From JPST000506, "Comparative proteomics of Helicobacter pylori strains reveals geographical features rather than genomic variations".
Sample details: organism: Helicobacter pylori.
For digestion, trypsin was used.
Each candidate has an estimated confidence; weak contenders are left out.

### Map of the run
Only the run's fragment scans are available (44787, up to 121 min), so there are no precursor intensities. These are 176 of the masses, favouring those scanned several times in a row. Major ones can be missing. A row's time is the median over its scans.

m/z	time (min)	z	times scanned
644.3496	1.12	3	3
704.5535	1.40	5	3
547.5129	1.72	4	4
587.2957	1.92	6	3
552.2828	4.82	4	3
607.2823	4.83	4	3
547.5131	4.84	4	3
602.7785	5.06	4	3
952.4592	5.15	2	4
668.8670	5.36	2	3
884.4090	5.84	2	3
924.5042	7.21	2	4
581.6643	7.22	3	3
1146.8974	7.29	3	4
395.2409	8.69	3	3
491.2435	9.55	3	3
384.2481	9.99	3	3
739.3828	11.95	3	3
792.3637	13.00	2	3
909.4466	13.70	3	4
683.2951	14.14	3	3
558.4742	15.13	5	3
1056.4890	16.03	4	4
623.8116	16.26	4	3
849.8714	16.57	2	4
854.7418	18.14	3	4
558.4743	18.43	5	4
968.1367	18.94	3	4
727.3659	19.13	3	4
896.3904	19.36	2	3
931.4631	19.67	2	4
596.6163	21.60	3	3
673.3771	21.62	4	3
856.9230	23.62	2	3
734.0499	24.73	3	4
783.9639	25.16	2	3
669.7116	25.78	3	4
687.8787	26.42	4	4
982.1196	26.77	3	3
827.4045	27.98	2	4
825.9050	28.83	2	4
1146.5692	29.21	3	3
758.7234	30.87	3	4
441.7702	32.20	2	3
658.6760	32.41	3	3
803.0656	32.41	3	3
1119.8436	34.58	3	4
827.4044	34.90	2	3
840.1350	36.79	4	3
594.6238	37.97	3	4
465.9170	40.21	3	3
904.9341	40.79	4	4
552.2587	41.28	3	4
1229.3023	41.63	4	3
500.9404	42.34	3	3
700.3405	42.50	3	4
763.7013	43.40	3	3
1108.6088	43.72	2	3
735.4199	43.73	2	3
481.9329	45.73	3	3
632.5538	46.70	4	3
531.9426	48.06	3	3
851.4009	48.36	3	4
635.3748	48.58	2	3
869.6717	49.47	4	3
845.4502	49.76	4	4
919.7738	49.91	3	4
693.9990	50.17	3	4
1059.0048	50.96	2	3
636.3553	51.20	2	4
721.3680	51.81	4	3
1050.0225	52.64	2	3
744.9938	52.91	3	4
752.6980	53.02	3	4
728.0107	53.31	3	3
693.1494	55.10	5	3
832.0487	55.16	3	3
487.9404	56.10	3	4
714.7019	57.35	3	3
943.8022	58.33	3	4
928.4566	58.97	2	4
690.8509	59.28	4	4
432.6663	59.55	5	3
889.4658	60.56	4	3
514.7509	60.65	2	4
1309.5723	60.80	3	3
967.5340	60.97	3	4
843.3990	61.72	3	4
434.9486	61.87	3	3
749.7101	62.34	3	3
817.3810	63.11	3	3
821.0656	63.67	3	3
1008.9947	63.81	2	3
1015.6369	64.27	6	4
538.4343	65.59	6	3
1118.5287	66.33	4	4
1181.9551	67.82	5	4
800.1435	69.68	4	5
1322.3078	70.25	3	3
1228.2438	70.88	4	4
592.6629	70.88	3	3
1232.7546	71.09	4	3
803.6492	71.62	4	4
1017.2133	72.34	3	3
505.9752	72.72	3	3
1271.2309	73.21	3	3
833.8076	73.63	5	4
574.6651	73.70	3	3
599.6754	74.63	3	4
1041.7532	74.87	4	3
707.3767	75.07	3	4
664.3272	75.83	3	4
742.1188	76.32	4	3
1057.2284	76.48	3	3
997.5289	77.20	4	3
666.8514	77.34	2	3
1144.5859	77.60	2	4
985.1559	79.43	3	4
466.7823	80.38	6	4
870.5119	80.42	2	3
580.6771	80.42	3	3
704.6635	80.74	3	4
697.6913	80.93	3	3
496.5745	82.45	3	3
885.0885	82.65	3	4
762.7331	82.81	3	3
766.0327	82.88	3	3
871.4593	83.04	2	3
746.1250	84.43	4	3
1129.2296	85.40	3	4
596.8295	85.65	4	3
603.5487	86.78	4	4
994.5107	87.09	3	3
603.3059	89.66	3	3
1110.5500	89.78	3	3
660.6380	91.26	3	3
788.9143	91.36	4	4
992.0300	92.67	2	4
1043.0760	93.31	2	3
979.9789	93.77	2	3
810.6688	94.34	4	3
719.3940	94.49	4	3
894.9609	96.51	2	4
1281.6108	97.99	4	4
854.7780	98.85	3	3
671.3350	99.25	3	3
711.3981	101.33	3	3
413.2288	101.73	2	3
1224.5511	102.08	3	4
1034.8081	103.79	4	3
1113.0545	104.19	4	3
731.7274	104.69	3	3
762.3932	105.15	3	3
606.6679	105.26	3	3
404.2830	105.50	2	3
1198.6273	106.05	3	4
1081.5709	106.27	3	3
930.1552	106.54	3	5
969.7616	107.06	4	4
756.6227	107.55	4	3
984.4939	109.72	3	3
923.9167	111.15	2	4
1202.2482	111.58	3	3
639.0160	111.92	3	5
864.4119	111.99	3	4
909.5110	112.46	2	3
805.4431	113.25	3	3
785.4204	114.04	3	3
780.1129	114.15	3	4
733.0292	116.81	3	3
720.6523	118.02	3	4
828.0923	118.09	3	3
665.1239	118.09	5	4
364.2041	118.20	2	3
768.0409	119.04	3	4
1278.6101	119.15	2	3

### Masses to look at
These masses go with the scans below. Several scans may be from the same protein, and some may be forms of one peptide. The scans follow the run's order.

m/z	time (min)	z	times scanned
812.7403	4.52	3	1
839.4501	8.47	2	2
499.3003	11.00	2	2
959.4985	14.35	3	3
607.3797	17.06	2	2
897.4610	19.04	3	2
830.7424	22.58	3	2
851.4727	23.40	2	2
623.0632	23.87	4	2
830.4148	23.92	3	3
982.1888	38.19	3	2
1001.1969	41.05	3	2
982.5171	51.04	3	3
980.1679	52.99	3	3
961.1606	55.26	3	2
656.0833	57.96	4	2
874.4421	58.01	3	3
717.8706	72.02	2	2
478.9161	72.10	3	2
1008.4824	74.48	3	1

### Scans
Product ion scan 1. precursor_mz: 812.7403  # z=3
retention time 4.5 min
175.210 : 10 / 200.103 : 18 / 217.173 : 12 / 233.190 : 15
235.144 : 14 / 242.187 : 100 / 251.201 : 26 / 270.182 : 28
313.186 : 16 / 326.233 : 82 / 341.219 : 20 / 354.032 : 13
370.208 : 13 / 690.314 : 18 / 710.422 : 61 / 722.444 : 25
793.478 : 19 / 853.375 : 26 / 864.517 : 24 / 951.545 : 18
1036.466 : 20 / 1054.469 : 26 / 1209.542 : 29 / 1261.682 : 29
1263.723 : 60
Candidate: (cam)-LVAAINAVTSETGVEAYTDQNGR
Confidence in the match: unlikely
Next best: none close
Protein: a variant or close relative of Flagellin A (flaA, P0A0S1), if the peptide is right
Peak labels: {"690.31": "y6", "853.38": "y7 +Y", "1209.54": "y11", "270.18": "b2 +(cam)-LV", "341.22": "b3 +A", "710.42": "b7", "242.19": "a2", "370.21": "internal-AAIN"}

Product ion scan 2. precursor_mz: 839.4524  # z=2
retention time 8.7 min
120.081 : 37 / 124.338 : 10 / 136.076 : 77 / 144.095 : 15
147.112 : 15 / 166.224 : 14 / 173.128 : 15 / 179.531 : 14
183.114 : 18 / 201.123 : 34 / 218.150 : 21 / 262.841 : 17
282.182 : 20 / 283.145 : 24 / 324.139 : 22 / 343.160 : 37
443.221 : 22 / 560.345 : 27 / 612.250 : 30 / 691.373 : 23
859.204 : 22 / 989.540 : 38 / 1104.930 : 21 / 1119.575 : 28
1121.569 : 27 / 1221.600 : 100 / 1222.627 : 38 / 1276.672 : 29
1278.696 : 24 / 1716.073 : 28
Candidate: ISVTGTENALMAASLAK with an M+1 precursor
Confidence in the match: possible
Next best: ISVTGTENAIMAASLAK with an M+1 precursor - possible
I/L variants: identical fragment masses.
Protein: UDP-N-acetylglucosamine 1-carboxyvinyltransferase (murA, P56189)
Peak labels (top candidate): {"147.11": "y1 +K", "218.15": "y2 +A", "560.35": "y6", "691.37": "y7 +M", "989.54": "y10 +NAL", "1276.67": "y13 +GTE", "201.12": "b2 +IS", "183.11": "b2-H2O", "282.18": "b3-H2O", "173.13": "a2"}

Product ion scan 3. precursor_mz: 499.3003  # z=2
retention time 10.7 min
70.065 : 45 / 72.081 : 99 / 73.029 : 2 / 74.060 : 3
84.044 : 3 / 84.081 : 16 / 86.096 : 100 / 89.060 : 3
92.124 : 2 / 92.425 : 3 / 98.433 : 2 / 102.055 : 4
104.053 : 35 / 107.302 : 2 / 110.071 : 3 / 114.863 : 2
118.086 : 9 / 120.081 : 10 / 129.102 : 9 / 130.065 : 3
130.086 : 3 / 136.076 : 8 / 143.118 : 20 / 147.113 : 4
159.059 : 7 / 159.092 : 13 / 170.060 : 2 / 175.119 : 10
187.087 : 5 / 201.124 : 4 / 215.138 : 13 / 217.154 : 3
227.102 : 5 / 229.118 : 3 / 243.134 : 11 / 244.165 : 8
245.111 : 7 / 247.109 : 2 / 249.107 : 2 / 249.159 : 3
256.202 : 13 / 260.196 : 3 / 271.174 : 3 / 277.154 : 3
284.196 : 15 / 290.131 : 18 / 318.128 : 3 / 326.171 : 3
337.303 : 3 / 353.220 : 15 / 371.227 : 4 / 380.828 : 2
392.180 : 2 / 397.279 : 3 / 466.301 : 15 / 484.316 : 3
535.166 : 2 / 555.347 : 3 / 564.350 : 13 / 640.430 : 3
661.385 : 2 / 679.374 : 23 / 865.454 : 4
Candidate: (cam)-IISLAPEVV
Confidence in the match: likely
Next best: none close
Protein: Large ribosomal subunit protein uL14 (rplN, P56039), if the peptide is right
Peak labels: {"118.09": "y1 +V", "217.15": "y2 +V", "284.20": "b2 +(cam)-II", "371.23": "b3 +S", "484.32": "b4 +L", "555.35": "b5 +A", "353.22": "b3-H2O", "466.30": "b4-H2O", "143.12": "a1", "256.20": "a2", "201.12": "internal-IS", "227.10": "internal-PE", "229.12": "internal-EV", "326.17": "internal-PEV", "70.07": "imm. P", "72.08": "imm. V", "84.04": "imm. E-H2O", "86.10": "imm. L/I", "102.06": "imm. E"}

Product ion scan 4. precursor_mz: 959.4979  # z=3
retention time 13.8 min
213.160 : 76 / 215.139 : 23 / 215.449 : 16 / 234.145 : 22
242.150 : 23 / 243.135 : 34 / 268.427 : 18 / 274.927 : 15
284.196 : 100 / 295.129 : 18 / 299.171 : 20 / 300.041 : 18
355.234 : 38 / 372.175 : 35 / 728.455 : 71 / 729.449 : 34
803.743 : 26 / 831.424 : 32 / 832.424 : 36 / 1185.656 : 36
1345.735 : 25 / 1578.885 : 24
Candidate: LVAAINAVTSETGVEAYTDQN(deam)GRLNLR
Confidence in the match: possible
Next best: none close
Protein: a variant or close relative of Flagellin A (flaA, P0A0S1), if the peptide is right
Peak labels: {"728.46": "y6", "213.16": "b2 +LV", "284.20": "b3 +A", "355.23": "b4 +A", "242.15": "internal-VAA", "299.17": "internal-AIN"}

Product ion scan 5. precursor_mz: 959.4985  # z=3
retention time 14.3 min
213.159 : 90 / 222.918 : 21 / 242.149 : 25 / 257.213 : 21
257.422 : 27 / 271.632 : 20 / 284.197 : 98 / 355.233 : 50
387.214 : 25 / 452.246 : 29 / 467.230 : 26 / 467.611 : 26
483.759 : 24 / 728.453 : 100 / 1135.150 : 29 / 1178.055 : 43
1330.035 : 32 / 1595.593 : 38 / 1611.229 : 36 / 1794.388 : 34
Candidate: LVAAINAVTSETGVEAYTDQN(deam)GRLNLR
Confidence in the match: possible
Next best: none close
Protein: a variant or close relative of Flagellin A (flaA, P0A0S1), if the peptide is right
Peak labels: {"728.45": "y6", "213.16": "b2 +LV", "284.20": "b3 +A", "355.23": "b4 +A", "242.15": "internal-VAA"}

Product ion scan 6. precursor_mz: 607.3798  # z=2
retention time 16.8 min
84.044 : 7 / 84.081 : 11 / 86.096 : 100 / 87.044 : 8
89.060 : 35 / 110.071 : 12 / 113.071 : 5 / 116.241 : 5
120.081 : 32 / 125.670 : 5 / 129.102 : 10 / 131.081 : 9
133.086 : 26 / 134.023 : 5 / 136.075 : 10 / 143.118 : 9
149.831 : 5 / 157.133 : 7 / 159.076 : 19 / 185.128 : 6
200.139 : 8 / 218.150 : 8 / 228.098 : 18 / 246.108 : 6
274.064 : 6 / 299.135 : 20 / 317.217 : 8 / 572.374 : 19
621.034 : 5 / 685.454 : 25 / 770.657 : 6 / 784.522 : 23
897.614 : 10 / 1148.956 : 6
Candidate: ASSALVLAALVAK
Confidence in the match: confident
Next best: none close
Protein: UDP-N-acetylglucosamine 1-carboxyvinyltransferase (murA, P56189)
Peak labels: {"218.15": "y2 +AK", "317.22": "y3 +V", "572.37": "y6 +AAL", "685.45": "y7 +L", "784.52": "y8 +V", "897.61": "y9 +L", "159.08": "b2 +AS", "246.11": "b3 +S", "129.10": "y1-H2O", "200.14": "y2-H2O", "228.10": "b3-H2O", "299.14": "b4-H2O", "131.08": "a2", "157.13": "internal-AL-CO", "185.13": "internal-AL", "84.08": "imm. K-NH3", "86.10": "imm. L/I"}

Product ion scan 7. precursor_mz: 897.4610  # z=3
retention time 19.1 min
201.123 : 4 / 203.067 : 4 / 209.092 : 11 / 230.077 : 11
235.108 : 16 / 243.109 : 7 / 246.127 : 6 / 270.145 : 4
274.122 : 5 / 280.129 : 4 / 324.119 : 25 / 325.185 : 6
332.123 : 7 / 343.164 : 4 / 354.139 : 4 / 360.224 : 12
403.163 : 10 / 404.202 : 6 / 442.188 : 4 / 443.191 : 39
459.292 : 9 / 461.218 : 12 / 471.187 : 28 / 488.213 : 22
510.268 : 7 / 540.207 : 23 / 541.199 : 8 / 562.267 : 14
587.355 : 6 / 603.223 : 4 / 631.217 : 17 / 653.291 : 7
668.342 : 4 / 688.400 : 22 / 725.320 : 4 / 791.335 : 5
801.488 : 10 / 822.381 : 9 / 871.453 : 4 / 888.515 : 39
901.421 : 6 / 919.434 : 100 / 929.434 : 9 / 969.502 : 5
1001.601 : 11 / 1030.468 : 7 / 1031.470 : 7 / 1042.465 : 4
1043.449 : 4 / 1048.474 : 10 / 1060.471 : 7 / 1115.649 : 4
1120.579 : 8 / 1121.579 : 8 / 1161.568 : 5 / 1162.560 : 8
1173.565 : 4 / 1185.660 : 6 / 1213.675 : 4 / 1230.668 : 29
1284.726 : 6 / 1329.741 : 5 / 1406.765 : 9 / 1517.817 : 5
Candidate: SDLGSVQNQMISTVN(deam)NISITQVNVK
Confidence in the match: probable
Next best: SDLGSVQNQMISTVNN(deam)ISITQVNVK - unlikely
Localization is not certain.
Protein: Flagellin A (flaA, P0A0S1)
Peak labels (top candidate): {"360.22": "y3 +NVK", "459.29": "y4 +V", "587.36": "y5 +Q", "688.40": "y6 +T", "801.49": "y7 +I", "888.52": "y8 +S", "1001.60": "y9 +I", "1115.65": "y10 +N", "1230.67": "y11 +N(deam)", "1329.74": "y12 +V", "1517.82": "y14 +ST", "203.07": "b2 +SD", "929.43": "b9", "1060.47": "b10 +M", "1173.57": "b11 +I", "442.19": "b5-H2O", "1042.47": "b10-H2O", "1043.45": "b10-NH3", "343.16": "internal-N(deam)NI"}

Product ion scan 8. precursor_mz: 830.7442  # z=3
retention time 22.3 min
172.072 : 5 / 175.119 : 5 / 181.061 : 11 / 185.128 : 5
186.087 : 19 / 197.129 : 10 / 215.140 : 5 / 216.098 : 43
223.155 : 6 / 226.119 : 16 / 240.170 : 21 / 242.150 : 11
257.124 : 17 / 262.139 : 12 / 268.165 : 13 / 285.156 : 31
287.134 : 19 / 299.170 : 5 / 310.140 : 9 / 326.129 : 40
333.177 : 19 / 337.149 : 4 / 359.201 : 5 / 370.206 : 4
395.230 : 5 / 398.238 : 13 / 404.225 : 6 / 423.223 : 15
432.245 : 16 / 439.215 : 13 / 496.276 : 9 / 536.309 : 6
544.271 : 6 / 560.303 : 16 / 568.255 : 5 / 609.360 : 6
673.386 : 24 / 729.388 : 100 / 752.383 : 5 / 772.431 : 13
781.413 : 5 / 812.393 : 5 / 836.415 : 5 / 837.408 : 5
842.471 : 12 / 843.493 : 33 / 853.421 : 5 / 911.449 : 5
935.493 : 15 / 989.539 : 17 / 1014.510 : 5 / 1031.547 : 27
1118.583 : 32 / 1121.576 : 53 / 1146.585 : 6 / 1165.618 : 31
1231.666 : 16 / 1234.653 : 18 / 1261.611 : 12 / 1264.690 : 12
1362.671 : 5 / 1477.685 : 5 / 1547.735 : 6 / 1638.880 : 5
Candidate: SQASSLGQAIANTN(deam)DGMGIIQVADK
Confidence in the match: probable
Next best: none close
Protein: Flagellin A (flaA, P0A0S1)
Peak labels: {"262.14": "y2 +DK", "333.18": "y3 +A", "432.25": "y4 +V", "560.30": "y5 +Q", "673.39": "y6 +I", "843.49": "y8 +GI", "1031.55": "y10 +GM", "1146.59": "y11 +D", "1261.61": "y12 +N(deam)", "1547.74": "y15 +ANT", "216.10": "b2 +SQ", "287.13": "b3 +A", "812.39": "b9-H2O", "257.12": "internal-GQA", "299.17": "internal-LGQ", "370.21": "internal-LGQA"}

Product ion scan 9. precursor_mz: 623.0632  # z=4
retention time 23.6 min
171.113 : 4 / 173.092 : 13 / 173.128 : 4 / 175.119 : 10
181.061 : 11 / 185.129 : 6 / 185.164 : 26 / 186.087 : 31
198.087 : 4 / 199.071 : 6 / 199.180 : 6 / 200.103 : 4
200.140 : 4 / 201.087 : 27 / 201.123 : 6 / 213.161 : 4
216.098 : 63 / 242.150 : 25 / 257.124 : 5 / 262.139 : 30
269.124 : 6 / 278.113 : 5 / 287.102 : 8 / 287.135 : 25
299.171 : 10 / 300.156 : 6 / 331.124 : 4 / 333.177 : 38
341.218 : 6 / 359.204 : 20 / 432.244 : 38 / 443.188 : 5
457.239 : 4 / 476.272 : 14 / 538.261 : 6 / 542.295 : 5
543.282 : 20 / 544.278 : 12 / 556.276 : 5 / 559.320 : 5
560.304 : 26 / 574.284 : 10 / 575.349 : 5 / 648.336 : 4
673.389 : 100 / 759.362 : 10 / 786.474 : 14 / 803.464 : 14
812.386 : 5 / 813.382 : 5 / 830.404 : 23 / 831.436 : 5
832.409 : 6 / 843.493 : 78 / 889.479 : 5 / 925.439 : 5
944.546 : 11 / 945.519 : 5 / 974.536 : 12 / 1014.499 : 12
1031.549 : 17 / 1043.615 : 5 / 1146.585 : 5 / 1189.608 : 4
Relative to scan 8, this peptide measures about 0.99 Da lighter. The peaks in common include that scan's y2, y3, y4, y5, y6, y8, y10 and y11.
Candidate: SQASSLGQAIANTNDGMGIIQVADK
Confidence in the match: confident
Next best: none close
Protein: Flagellin A (flaA, P0A0S1)
Peak labels: {"262.14": "y2 +DK", "333.18": "y3 +A", "432.24": "y4 +V", "560.30": "y5 +Q", "673.39": "y6 +I", "786.47": "y7 +I", "843.49": "y8 +G", "974.54": "y9 +M", "1031.55": "y10 +G", "1146.59": "y11 +D", "216.10": "b2 +SQ", "287.14": "b3 +A", "574.28": "b6 +SSL", "759.36": "b8 +GQ", "830.40": "b9 +A", "542.30": "y5-H2O", "543.28": "y5-NH3", "198.09": "b2-H2O", "199.07": "b2-NH3", "269.12": "b3-H2O", "443.19": "b5-H2O", "556.28": "b6-H2O", "812.39": "b9-H2O", "813.38": "b9-NH3", "171.11": "internal-LG", "173.13": "internal-SL-CO", "185.13": "internal-AI", "186.09": "internal-GQ", "200.10": "internal-QA", "201.12": "internal-SL", "242.15": "internal-IQ", "257.12": "internal-GQA", "299.17": "internal-LGQ", "331.12": "internal-TND", "341.22": "internal-IQV"}

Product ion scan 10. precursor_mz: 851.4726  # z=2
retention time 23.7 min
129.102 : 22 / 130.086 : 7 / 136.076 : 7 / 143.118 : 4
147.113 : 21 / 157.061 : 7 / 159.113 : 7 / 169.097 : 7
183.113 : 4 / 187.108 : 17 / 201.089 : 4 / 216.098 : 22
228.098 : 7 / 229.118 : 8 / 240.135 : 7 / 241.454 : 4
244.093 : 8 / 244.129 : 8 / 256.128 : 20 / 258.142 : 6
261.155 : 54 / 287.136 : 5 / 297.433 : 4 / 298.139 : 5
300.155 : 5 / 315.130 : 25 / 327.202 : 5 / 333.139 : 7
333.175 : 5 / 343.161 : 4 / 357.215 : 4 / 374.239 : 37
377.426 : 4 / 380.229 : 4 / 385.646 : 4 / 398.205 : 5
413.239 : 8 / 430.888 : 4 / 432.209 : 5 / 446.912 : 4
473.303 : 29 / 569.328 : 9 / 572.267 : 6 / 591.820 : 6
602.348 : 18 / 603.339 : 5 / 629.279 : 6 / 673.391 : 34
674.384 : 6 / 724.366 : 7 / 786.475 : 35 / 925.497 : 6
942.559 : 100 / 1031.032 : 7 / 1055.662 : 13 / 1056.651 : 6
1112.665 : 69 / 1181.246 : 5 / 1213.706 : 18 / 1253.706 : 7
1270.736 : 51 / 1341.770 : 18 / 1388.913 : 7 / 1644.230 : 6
Candidate: VSSSAGTGIGVLAEVINK
Confidence in the match: confident
Next best: none close
Protein: Flagellin A (flaA, P0A0S1)
Peak labels: {"147.11": "y1 +K", "261.16": "y2 +N", "374.24": "y3 +I", "473.30": "y4 +V", "602.35": "y5 +E", "673.39": "y6 +A", "786.48": "y7 +L", "942.56": "y9 +GV", "1112.67": "y11 +GI", "1213.71": "y12 +T", "1270.74": "y13 +G", "1341.77": "y14 +A", "187.11": "b2 +VS", "432.21": "b5 +SSA", "129.10": "y1-H2O", "130.09": "y1-NH3", "244.13": "y2-NH3", "357.22": "y3-NH3", "1253.71": "y13-NH3", "169.10": "b2-H2O", "256.13": "b3-H2O", "343.16": "b4-H2O", "572.27": "b7-H2O", "159.11": "a2", "201.09": "internal-AE", "216.10": "internal-SAG", "229.12": "internal-EV", "287.14": "internal-AGTG", "300.16": "internal-AEV", "327.20": "internal-VIN", "333.14": "internal-SSSA", "413.24": "internal-VLAE"}

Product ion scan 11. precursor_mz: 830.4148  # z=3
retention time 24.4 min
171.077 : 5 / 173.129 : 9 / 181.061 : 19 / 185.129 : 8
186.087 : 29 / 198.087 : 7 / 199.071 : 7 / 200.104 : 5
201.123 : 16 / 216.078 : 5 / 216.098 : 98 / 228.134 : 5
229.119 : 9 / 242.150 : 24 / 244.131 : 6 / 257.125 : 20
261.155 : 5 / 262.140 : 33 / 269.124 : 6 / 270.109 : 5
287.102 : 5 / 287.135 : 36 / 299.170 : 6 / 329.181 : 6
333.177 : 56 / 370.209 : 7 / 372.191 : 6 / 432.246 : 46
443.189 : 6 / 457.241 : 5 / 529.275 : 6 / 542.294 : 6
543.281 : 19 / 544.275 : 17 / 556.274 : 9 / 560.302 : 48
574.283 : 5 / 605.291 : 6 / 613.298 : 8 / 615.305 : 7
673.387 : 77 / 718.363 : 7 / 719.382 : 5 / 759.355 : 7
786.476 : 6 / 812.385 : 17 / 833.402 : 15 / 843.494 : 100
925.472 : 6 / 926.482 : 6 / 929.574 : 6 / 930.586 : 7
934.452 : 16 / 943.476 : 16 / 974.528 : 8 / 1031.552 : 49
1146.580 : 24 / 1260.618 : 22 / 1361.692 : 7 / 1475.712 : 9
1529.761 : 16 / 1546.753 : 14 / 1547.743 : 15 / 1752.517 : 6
The same neutral mass as scan 9, in a different charge state. Shared peaks include that scan's y4, y5, y6, y7, y8, y9, y10 and y11.
Candidate: SQASSLGQAIANTNDGMGIIQVADK
Confidence in the match: confident
Next best: none close
Protein: Flagellin A (flaA, P0A0S1)
Peak labels: {"262.14": "y2 +DK", "333.18": "y3 +A", "432.25": "y4 +V", "560.30": "y5 +Q", "673.39": "y6 +I", "786.48": "y7 +I", "843.49": "y8 +G", "974.53": "y9 +M", "1031.55": "y10 +G", "1146.58": "y11 +D", "1260.62": "y12 +N", "1361.69": "y13 +T", "1475.71": "y14 +N", "1546.75": "y15 +A", "216.10": "b2 +SQ", "287.14": "b3 +A", "574.28": "b6 +SSL", "759.36": "b8 +GQ", "943.48": "b10 +AI", "244.13": "y2-H2O", "542.29": "y5-H2O", "543.28": "y5-NH3", "198.09": "b2-H2O", "199.07": "b2-NH3", "269.12": "b3-H2O", "270.11": "b3-NH3", "443.19": "b5-H2O", "556.27": "b6-H2O", "613.30": "b7-H2O", "812.39": "b9-H2O", "925.47": "b10-H2O", "173.13": "internal-SL-CO", "185.13": "internal-AI", "186.09": "internal-GQ", "200.10": "internal-QA", "201.12": "internal-SL", "228.13": "internal-QV", "242.15": "internal-IQ", "257.13": "internal-GQA", "299.17": "internal-LGQ", "370.21": "internal-LGQA", "926.48": "b10-H2O isotope"}

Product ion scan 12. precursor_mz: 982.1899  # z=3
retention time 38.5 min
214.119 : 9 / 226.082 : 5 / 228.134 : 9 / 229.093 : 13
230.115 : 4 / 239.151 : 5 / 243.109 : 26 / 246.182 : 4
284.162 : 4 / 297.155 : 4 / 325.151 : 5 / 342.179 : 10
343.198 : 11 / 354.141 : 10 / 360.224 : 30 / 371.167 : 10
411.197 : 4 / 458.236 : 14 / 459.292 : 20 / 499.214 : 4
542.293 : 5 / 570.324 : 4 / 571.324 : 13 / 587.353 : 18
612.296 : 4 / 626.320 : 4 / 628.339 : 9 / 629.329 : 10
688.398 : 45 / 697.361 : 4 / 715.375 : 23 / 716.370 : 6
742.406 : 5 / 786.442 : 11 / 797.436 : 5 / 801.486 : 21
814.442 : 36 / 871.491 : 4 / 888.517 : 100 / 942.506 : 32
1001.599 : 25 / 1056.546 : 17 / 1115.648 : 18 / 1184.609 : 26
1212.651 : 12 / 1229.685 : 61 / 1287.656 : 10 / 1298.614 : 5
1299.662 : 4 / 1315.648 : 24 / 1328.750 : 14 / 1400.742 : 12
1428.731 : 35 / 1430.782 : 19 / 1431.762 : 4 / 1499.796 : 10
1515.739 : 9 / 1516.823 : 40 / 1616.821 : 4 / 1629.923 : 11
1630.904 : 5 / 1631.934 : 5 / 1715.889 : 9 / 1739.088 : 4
Against scan 7, this peptide measures about 254.19 Da heavier. Recurring here: scan 7's y3, y4, y5, y6, y7, y8, y9 and y10.
Candidate: VRSDLGSVQNQMISTVNNISITQVNVK
Confidence in the match: confident
Next best: none close
Protein: Flagellin A (flaA, P0A0S1)
Peak labels: {"246.18": "y2 +VK", "360.22": "y3 +N", "459.29": "y4 +V", "587.35": "y5 +Q", "688.40": "y6 +T", "801.49": "y7 +I", "888.52": "y8 +S", "1001.60": "y9 +I", "1115.65": "y10 +N", "1229.69": "y11 +N", "1328.75": "y12 +V", "1516.82": "y14 +ST", "1629.92": "y15 +I", "458.24": "b4", "571.32": "b5 +L", "628.34": "b6 +G", "715.38": "b7 +S", "814.44": "b8 +V", "942.51": "b9 +Q", "1056.55": "b10 +N", "1184.61": "b11 +Q", "1315.65": "b12 +M", "1428.73": "b13 +I", "1515.74": "b14 +S", "1616.82": "b15 +T", "1715.89": "b16 +V", "343.20": "y3-NH3", "570.32": "y5-NH3", "871.49": "y8-NH3", "1212.65": "y11-NH3", "1499.80": "y14-NH3", "239.15": "b2-NH3", "697.36": "b7-H2O", "1298.61": "b12-NH3", "1287.66": "a12", "1400.74": "a13", "214.12": "internal-VN", "228.13": "internal-VQ", "229.09": "internal-NN", "230.12": "internal-TQ", "243.11": "internal-QN", "342.18": "internal-VQN", "371.17": "internal-QNQ"}

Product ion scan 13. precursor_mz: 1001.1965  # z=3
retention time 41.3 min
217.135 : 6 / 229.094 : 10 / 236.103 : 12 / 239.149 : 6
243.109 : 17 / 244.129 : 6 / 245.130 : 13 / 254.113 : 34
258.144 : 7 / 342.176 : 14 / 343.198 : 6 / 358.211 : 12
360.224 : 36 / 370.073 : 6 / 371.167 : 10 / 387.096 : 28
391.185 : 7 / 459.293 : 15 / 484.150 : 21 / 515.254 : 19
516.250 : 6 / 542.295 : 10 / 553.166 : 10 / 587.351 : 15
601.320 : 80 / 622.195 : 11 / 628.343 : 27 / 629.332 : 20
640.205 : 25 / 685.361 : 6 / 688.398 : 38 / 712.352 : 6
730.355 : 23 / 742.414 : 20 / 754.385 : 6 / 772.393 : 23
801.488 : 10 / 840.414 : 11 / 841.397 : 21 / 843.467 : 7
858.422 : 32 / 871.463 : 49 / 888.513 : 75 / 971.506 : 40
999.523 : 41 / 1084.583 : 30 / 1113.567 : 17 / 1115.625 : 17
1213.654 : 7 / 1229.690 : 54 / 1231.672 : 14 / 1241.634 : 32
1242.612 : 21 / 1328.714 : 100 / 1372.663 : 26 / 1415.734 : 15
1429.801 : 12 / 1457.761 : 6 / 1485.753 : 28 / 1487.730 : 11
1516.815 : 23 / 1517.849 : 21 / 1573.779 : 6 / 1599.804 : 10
Against scan 12, the neutral mass is about 57.02 Da heavier. Shared peaks include that scan's y3, y4, y5, y6, y7, y8, y11 and y14. Shifted by that mass: that scan's b4 to 515.25, b5 to 628.34, b6 to 685.36, b7 to 772.39, b8 to 871.46.
Candidate: (cam)-VRSDLGSVQNQMISTVNNISITQVNVK
Confidence in the match: possible
Next best: VRSD(cam)LGSVQNQMISTVNNISITQVNVK - unlikely
Localization is not certain.
Protein: Flagellin A (flaA, P0A0S1), if the peptide is right
Peak labels (top candidate): {"360.22": "y3 +NVK", "459.29": "y4 +V", "587.35": "y5 +Q", "688.40": "y6 +T", "801.49": "y7 +I", "888.51": "y8 +S", "1229.69": "y11 +NNI", "1429.80": "y13 +TV", "1516.82": "y14 +S", "515.25": "b4", "628.34": "b5 +L", "685.36": "b6 +G", "772.39": "b7 +S", "871.46": "b8 +V", "999.52": "b9 +Q", "1113.57": "b10 +N", "1241.63": "b11 +Q", "1372.66": "b12 +M", "1485.75": "b13 +I", "343.20": "y3-NH3", "754.39": "b7-H2O", "843.47": "a8", "1457.76": "a13", "229.09": "internal-NN", "243.11": "internal-QN", "244.13": "internal-GSV", "245.13": "internal-MI", "258.14": "internal-LGS", "342.18": "internal-VQN", "371.17": "internal-QNQ"}

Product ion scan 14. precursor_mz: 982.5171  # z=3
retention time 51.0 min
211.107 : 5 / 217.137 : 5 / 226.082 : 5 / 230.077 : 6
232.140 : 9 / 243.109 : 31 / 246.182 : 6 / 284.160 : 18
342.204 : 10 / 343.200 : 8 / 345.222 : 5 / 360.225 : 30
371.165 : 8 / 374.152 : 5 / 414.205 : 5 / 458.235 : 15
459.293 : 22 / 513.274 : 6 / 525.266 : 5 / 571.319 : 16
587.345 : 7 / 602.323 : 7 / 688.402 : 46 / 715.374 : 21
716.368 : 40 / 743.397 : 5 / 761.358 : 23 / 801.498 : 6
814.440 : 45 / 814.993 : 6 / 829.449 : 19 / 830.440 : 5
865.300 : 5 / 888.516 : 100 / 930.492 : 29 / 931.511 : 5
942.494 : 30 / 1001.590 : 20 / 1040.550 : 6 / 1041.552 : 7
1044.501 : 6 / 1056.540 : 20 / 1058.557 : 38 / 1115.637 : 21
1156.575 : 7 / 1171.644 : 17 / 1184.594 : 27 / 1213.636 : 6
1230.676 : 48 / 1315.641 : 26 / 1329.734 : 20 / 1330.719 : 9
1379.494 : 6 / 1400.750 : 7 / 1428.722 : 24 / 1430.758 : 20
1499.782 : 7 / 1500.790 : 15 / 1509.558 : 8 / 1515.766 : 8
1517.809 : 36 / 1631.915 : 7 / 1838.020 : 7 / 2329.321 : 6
Relative to scan 12, this peptide measures about 0.98 Da heavier. Shared peaks include scan 12's y3, y4, y5, y6, y7, y8, y9 and y10. Shifted by that mass: scan 12's y11 to 1230.68, y12 to 1329.73, y14 to 1517.81.
Candidate: VRSDLGSVQNQMISTVN(deam)NISITQVNVK
Confidence in the match: probable
Next best: none close
Protein: Flagellin A (flaA, P0A0S1)
Peak labels: {"246.18": "y2 +VK", "360.23": "y3 +N", "459.29": "y4 +V", "587.35": "y5 +Q", "688.40": "y6 +T", "801.50": "y7 +I", "888.52": "y8 +S", "1001.59": "y9 +I", "1115.64": "y10 +N", "1230.68": "y11 +N(deam)", "1329.73": "y12 +V", "1430.76": "y13 +T", "1517.81": "y14 +S", "458.24": "b4", "571.32": "b5 +L", "715.37": "b7 +GS", "814.44": "b8 +V", "942.49": "b9 +Q", "1056.54": "b10 +N", "1184.59": "b11 +Q", "1315.64": "b12 +M", "1428.72": "b13 +I", "1515.77": "b14 +S", "343.20": "y3-NH3", "1213.64": "y11-NH3", "1499.78": "y14-H2O", "1500.79": "y14-NH3", "230.08": "internal-N(deam)N", "243.11": "internal-QN", "371.17": "internal-QNQ"}

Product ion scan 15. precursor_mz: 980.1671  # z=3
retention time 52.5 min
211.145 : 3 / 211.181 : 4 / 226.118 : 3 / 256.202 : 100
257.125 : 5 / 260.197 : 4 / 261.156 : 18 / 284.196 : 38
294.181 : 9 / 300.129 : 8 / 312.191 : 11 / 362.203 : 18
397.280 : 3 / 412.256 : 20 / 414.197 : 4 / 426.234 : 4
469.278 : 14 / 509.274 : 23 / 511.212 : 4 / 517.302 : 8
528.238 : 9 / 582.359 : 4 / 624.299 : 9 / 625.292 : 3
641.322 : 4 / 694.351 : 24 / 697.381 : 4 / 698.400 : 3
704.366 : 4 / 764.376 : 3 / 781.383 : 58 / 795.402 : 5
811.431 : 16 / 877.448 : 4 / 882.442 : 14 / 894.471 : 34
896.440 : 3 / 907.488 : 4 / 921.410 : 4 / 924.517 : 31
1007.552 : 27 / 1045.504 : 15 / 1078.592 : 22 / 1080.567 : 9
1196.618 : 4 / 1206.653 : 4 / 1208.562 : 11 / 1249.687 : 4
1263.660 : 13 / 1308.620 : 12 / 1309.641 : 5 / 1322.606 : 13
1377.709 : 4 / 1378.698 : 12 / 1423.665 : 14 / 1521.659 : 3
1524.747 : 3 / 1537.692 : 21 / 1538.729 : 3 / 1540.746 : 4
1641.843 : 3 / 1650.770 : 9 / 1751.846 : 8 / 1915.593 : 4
Candidate: (cam)-LIQGLDNIGNTTTYNGQALLSGQFTNK
Confidence in the match: likely
Next best: none close
Protein: Flagellin A (flaA, P0A0S1), if the peptide is right
Peak labels: {"261.16": "y2 +NK", "362.20": "y3 +T", "509.27": "y4 +F", "694.35": "y6 +GQ", "781.38": "y7 +S", "894.47": "y8 +L", "1007.55": "y9 +L", "1078.59": "y10 +A", "1206.65": "y11 +Q", "1263.66": "y12 +G", "1377.71": "y13 +N", "1641.84": "y15 +TY", "284.20": "b2 +(cam)-LI", "412.26": "b3 +Q", "469.28": "b4 +G", "582.36": "b5 +L", "697.38": "b6 +D", "811.43": "b7 +N", "924.52": "b8 +I", "1196.62": "b11 +GNT", "877.45": "y8-NH3", "907.49": "b8-NH3", "256.20": "a2", "257.13": "internal-GQA", "300.13": "internal-NGQ", "414.20": "internal-QGLD"}

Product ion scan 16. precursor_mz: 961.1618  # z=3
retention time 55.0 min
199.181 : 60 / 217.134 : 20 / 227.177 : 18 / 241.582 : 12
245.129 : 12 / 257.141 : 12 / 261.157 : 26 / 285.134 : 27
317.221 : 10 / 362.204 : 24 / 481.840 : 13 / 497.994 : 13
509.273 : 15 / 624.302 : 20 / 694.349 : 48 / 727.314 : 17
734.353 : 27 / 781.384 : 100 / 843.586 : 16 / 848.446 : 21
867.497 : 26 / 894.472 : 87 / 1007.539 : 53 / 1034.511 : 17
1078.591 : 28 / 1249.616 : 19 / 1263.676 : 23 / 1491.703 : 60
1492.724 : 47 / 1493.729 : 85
Candidate: LIQGLDNIGNTTTYNGQALLSGQFTNK
Confidence in the match: probable
Next best: none close
Protein: Flagellin A (flaA, P0A0S1)
Peak labels: {"261.16": "y2 +NK", "362.20": "y3 +T", "509.27": "y4 +F", "694.35": "y6 +GQ", "781.38": "y7 +S", "894.47": "y8 +L", "1078.59": "y10 +AL", "1263.68": "y12 +GQ", "227.18": "b2 +LI", "867.50": "b8", "199.18": "a2"}

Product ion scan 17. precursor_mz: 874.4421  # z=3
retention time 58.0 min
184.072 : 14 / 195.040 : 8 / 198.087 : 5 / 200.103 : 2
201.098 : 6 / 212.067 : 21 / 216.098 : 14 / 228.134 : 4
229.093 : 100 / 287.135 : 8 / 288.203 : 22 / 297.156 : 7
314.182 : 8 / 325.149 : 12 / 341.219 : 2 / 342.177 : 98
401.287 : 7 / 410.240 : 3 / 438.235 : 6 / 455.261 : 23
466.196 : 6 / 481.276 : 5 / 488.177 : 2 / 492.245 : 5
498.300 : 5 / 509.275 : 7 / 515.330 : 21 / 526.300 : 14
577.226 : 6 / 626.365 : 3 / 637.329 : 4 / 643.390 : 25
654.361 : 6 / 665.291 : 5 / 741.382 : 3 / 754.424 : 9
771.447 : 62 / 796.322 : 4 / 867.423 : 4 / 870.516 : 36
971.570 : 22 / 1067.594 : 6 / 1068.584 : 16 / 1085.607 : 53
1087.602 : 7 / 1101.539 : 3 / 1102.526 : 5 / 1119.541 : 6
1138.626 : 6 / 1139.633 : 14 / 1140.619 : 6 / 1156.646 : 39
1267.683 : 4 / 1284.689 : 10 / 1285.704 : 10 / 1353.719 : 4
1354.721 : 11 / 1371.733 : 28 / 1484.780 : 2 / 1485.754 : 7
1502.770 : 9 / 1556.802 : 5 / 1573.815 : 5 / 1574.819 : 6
Candidate: NNILAQSGSYAMSQANTVQQNILR
Confidence in the match: confident
Next best: none close
Protein: Flagellin A (flaA, P0A0S1)
Peak labels: {"288.20": "y2 +LR", "401.29": "y3 +I", "515.33": "y4 +N", "643.39": "y5 +Q", "771.45": "y6 +Q", "870.52": "y7 +V", "971.57": "y8 +T", "1085.61": "y9 +N", "1156.65": "y10 +A", "1371.73": "y12 +SQ", "1502.77": "y13 +M", "1573.82": "y14 +A", "229.09": "b2 +NN", "342.18": "b3 +I", "455.26": "b4 +L", "526.30": "b5 +A", "654.36": "b6 +Q", "741.38": "b7 +S", "1119.54": "b11", "498.30": "y4-NH3", "626.37": "y5-NH3", "754.42": "y6-NH3", "1067.59": "y9-H2O", "1068.58": "y9-NH3", "1138.63": "y10-H2O", "1267.68": "y11-NH3", "1353.72": "y12-H2O", "1485.75": "y13-NH3", "212.07": "b2-NH3", "325.15": "b3-NH3", "438.24": "b4-NH3", "509.28": "b5-NH3", "637.33": "b6-NH3", "867.42": "b9-H2O", "1101.54": "b11-H2O", "1102.53": "b11-NH3", "201.10": "a2", "314.18": "a3", "198.09": "internal-QS-H2O", "200.10": "internal-AQ", "216.10": "internal-QS", "228.13": "internal-NI", "287.14": "internal-AQS", "341.22": "internal-NIL", "1574.82": "y14 isotope"}

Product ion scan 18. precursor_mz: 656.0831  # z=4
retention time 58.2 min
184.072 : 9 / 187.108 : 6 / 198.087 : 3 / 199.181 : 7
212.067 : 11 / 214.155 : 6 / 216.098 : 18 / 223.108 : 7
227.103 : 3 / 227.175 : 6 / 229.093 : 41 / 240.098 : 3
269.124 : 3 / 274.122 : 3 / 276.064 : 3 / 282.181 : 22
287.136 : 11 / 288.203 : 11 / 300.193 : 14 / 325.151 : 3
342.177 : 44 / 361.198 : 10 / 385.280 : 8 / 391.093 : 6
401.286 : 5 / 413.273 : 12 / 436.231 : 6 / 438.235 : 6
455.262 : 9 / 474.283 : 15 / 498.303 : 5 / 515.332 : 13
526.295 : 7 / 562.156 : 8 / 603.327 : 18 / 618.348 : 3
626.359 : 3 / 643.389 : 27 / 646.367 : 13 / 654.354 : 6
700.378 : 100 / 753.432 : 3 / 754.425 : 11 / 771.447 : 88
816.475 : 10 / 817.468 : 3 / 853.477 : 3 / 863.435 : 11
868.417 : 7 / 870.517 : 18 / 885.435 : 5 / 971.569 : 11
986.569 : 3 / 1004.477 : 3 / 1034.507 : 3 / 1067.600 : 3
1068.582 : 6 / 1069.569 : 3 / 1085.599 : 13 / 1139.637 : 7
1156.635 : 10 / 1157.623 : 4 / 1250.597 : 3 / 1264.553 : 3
Same neutral mass as scan 17, at another charge and at about the same time. The peaks in common include scan 17's y3, y4, y5, y6, y7, y8, y9 and y10.
Candidate: NNILAQSGSYAMSQANTVQQNILR
Confidence in the match: confident
Next best: none close
Protein: Flagellin A (flaA, P0A0S1)
Peak labels: {"288.20": "y2 +LR", "401.29": "y3 +I", "515.33": "y4 +N", "643.39": "y5 +Q", "771.45": "y6 +Q", "870.52": "y7 +V", "971.57": "y8 +T", "1085.60": "y9 +N", "1156.64": "y10 +A", "229.09": "b2 +NN", "342.18": "b3 +I", "455.26": "b4 +L", "526.30": "b5 +A", "654.35": "b6 +Q", "885.44": "b9 +SGS", "1250.60": "b12 +YAM", "498.30": "y4-NH3", "626.36": "y5-NH3", "754.43": "y6-NH3", "853.48": "y7-NH3", "1067.60": "y9-H2O", "1068.58": "y9-NH3", "212.07": "b2-NH3", "325.15": "b3-NH3", "438.24": "b4-NH3", "868.42": "b9-NH3", "198.09": "internal-QS-H2O", "199.18": "internal-IL-CO", "216.10": "internal-QS", "227.18": "internal-IL", "269.12": "internal-AQS-H2O", "287.14": "internal-AQS"}

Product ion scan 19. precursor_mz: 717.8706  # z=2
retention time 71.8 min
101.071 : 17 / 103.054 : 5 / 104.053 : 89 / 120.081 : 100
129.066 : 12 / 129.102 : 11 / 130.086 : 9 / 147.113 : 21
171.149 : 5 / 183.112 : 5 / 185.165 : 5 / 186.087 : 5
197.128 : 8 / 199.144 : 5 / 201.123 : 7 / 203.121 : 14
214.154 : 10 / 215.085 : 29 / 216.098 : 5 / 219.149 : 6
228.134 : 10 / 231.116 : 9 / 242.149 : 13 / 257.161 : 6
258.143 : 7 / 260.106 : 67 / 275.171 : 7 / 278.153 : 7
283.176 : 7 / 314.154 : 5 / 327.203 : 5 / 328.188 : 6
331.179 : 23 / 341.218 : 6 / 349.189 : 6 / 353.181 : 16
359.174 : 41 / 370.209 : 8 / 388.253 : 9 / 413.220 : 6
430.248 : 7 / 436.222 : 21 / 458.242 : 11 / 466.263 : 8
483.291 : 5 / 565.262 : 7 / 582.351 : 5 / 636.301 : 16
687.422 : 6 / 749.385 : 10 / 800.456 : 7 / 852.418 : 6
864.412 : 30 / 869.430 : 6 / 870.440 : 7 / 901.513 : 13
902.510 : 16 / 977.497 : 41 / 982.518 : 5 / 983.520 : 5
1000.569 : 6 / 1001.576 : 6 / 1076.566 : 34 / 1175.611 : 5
Candidate: GAMVVIDIAESAMK
Confidence in the match: confident
Next best: none close
Protein: Flagellin A (flaA, P0A0S1)
Peak labels: {"147.11": "y1 +K", "278.15": "y2 +M", "349.19": "y3 +A", "436.22": "y4 +S", "565.26": "y5 +E", "636.30": "y6 +A", "749.39": "y7 +I", "864.41": "y8 +D", "977.50": "y9 +I", "1076.57": "y10 +V", "129.07": "b2 +GA", "260.11": "b3 +M", "359.17": "b4 +V", "458.24": "b5 +V", "129.10": "y1-H2O", "130.09": "y1-NH3", "331.18": "y3-H2O", "101.07": "a2", "430.25": "a5", "171.15": "internal-VV-CO", "199.14": "internal-VV", "203.12": "internal-MV-CO", "231.12": "internal-MV", "328.19": "internal-VID", "104.05": "imm. M"}

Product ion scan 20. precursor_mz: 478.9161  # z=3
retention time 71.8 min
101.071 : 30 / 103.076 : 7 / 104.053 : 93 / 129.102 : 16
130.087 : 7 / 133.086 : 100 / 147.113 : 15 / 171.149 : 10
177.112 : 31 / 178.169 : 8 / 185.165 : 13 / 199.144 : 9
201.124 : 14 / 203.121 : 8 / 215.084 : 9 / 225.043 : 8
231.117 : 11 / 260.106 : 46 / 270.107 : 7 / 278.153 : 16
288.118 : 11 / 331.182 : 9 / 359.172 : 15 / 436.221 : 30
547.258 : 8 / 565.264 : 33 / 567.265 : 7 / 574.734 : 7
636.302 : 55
The same neutral mass as scan 19, in a different charge state and at about the same time. The peaks in common include scan 19's b3, b4, y1, y2, y4, y5 and y6.
Candidate: GAMVVIDIAESAMK
Confidence in the match: confident
Next best: none close
Protein: Flagellin A (flaA, P0A0S1)
Peak labels: {"147.11": "y1 +K", "278.15": "y2 +M", "436.22": "y4 +SA", "565.26": "y5 +E", "636.30": "y6 +A", "260.11": "b3 +GAM", "359.17": "b4 +V", "129.10": "y1-H2O", "130.09": "y1-NH3", "331.18": "y3-H2O", "547.26": "y5-H2O", "101.07": "a2", "171.15": "internal-VV-CO", "199.14": "internal-VV", "203.12": "internal-MV-CO", "231.12": "internal-MV", "270.11": "internal-AES-H2O", "288.12": "internal-AES", "104.05": "imm. M"}

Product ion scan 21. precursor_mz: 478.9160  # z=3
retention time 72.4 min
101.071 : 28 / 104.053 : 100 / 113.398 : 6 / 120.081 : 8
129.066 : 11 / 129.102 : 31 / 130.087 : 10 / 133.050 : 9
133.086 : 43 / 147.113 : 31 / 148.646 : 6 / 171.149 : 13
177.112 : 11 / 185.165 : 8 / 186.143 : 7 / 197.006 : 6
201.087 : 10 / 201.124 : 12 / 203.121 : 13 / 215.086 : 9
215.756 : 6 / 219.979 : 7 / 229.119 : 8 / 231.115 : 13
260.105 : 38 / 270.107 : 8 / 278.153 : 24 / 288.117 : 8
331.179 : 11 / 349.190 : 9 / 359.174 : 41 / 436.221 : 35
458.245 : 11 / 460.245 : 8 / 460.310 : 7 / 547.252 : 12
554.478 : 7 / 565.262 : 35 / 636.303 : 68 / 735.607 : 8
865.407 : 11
Same precursor as scan 20. The peaks in common include scan 20's b3, b4, y1, y2, y4, y5 and y6.
Candidate: GAMVVIDIAESAMK
Confidence in the match: confident
Next best: none close
Protein: Flagellin A (flaA, P0A0S1)
Peak labels: {"147.11": "y1 +K", "278.15": "y2 +M", "349.19": "y3 +A", "436.22": "y4 +S", "565.26": "y5 +E", "636.30": "y6 +A", "129.07": "b2 +GA", "260.11": "b3 +M", "359.17": "b4 +V", "458.25": "b5 +V", "129.10": "y1-H2O", "130.09": "y1-NH3", "331.18": "y3-H2O", "547.25": "y5-H2O", "101.07": "a2", "201.09": "internal-AE", "201.12": "internal-ID-CO", "203.12": "internal-MV-CO", "229.12": "internal-ID", "231.12": "internal-MV", "270.11": "internal-AES-H2O", "288.12": "internal-AES", "104.05": "imm. M"}

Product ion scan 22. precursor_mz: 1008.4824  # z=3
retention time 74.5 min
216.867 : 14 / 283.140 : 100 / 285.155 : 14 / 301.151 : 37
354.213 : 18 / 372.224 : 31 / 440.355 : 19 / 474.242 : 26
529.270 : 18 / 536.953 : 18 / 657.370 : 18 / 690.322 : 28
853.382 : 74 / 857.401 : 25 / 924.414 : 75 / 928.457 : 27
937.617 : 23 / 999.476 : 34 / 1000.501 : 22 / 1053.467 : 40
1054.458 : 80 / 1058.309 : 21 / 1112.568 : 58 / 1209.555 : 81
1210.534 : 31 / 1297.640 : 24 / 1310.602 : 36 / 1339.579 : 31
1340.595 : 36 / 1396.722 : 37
Candidate: NDSDGRLVAAINAVTSETGVEAYTDQNGR
Confidence in the match: probable
Next best: none close
Protein: a variant or close relative of Flagellin A (flaA, P0A0S1)
Peak labels: {"474.24": "y4", "690.32": "y6 +TD", "853.38": "y7 +Y", "924.41": "y8 +A", "1053.47": "y9 +E", "1209.56": "y11 +GV", "1310.60": "y12 +T", "857.40": "b8", "928.46": "b9 +A", "999.48": "b10 +A", "1112.57": "b11 +I", "1297.64": "b13 +NA", "1396.72": "b14 +V", "285.16": "internal-NAV"}

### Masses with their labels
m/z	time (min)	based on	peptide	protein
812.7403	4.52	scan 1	(cam)-LVAAINAVTSETGVEAYTDQNGR (only a guess)	a variant or close relative of flaA, if the peptide is right
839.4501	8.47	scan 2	ISVTGTENALMAASLAK with an M+1 precursor (I or L uncertain)	murA
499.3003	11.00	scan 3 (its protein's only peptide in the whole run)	(cam)-IISLAPEVV (uncertain)	rplN, if the peptide is right (rests on one peptide)
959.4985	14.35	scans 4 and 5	LVAAINAVTSETGVEAYTDQN(deam)GRLNLR (uncertain)	a variant or close relative of flaA, if the peptide is right
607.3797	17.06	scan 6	ASSALVLAALVAK	murA
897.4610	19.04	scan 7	SDLGSVQNQMISTVN(deam)NISITQVNVK (site uncertain)	flaA
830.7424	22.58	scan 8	SQASSLGQAIANTN(deam)DGMGIIQVADK	flaA
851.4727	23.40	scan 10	VSSSAGTGIGVLAEVINK	flaA
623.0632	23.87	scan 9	SQASSLGQAIANTNDGMGIIQVADK	flaA
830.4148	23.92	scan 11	SQASSLGQAIANTNDGMGIIQVADK	flaA
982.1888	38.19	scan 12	VRSDLGSVQNQMISTVNNISITQVNVK	flaA
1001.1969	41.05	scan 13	(cam)-VRSDLGSVQNQMISTVNNISITQVNVK (uncertain)	flaA, if the peptide is right
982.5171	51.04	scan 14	VRSDLGSVQNQMISTVN(deam)NISITQVNVK	flaA
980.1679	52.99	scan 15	(cam)-LIQGLDNIGNTTTYNGQALLSGQFTNK (uncertain)	flaA, if the peptide is right
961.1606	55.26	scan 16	LIQGLDNIGNTTTYNGQALLSGQFTNK	flaA
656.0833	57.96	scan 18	NNILAQSGSYAMSQANTVQQNILR	flaA
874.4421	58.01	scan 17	NNILAQSGSYAMSQANTVQQNILR	flaA
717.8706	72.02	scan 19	GAMVVIDIAESAMK	flaA
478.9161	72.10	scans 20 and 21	GAMVVIDIAESAMK	flaA
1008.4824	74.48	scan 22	NDSDGRLVAAINAVTSETGVEAYTDQNGR	a variant or close relative of flaA

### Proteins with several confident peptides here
- Scans 2 and 6: 2 peptides of UDP-N-acetylglucosamine 1-carboxyvinyltransferase (murA, P56189). These scans cover residues 163-179 and 375-387 of its 422 residues.
- Scans 7, 8, 9, 10, 11, 12, 14, 16, 17, 18, 19, 20, 21 and 22: 8 peptides of Flagellin A (flaA, P0A0S1) or of its close relatives. Scans 1, 4, 5, 13 and 15 may belong here too.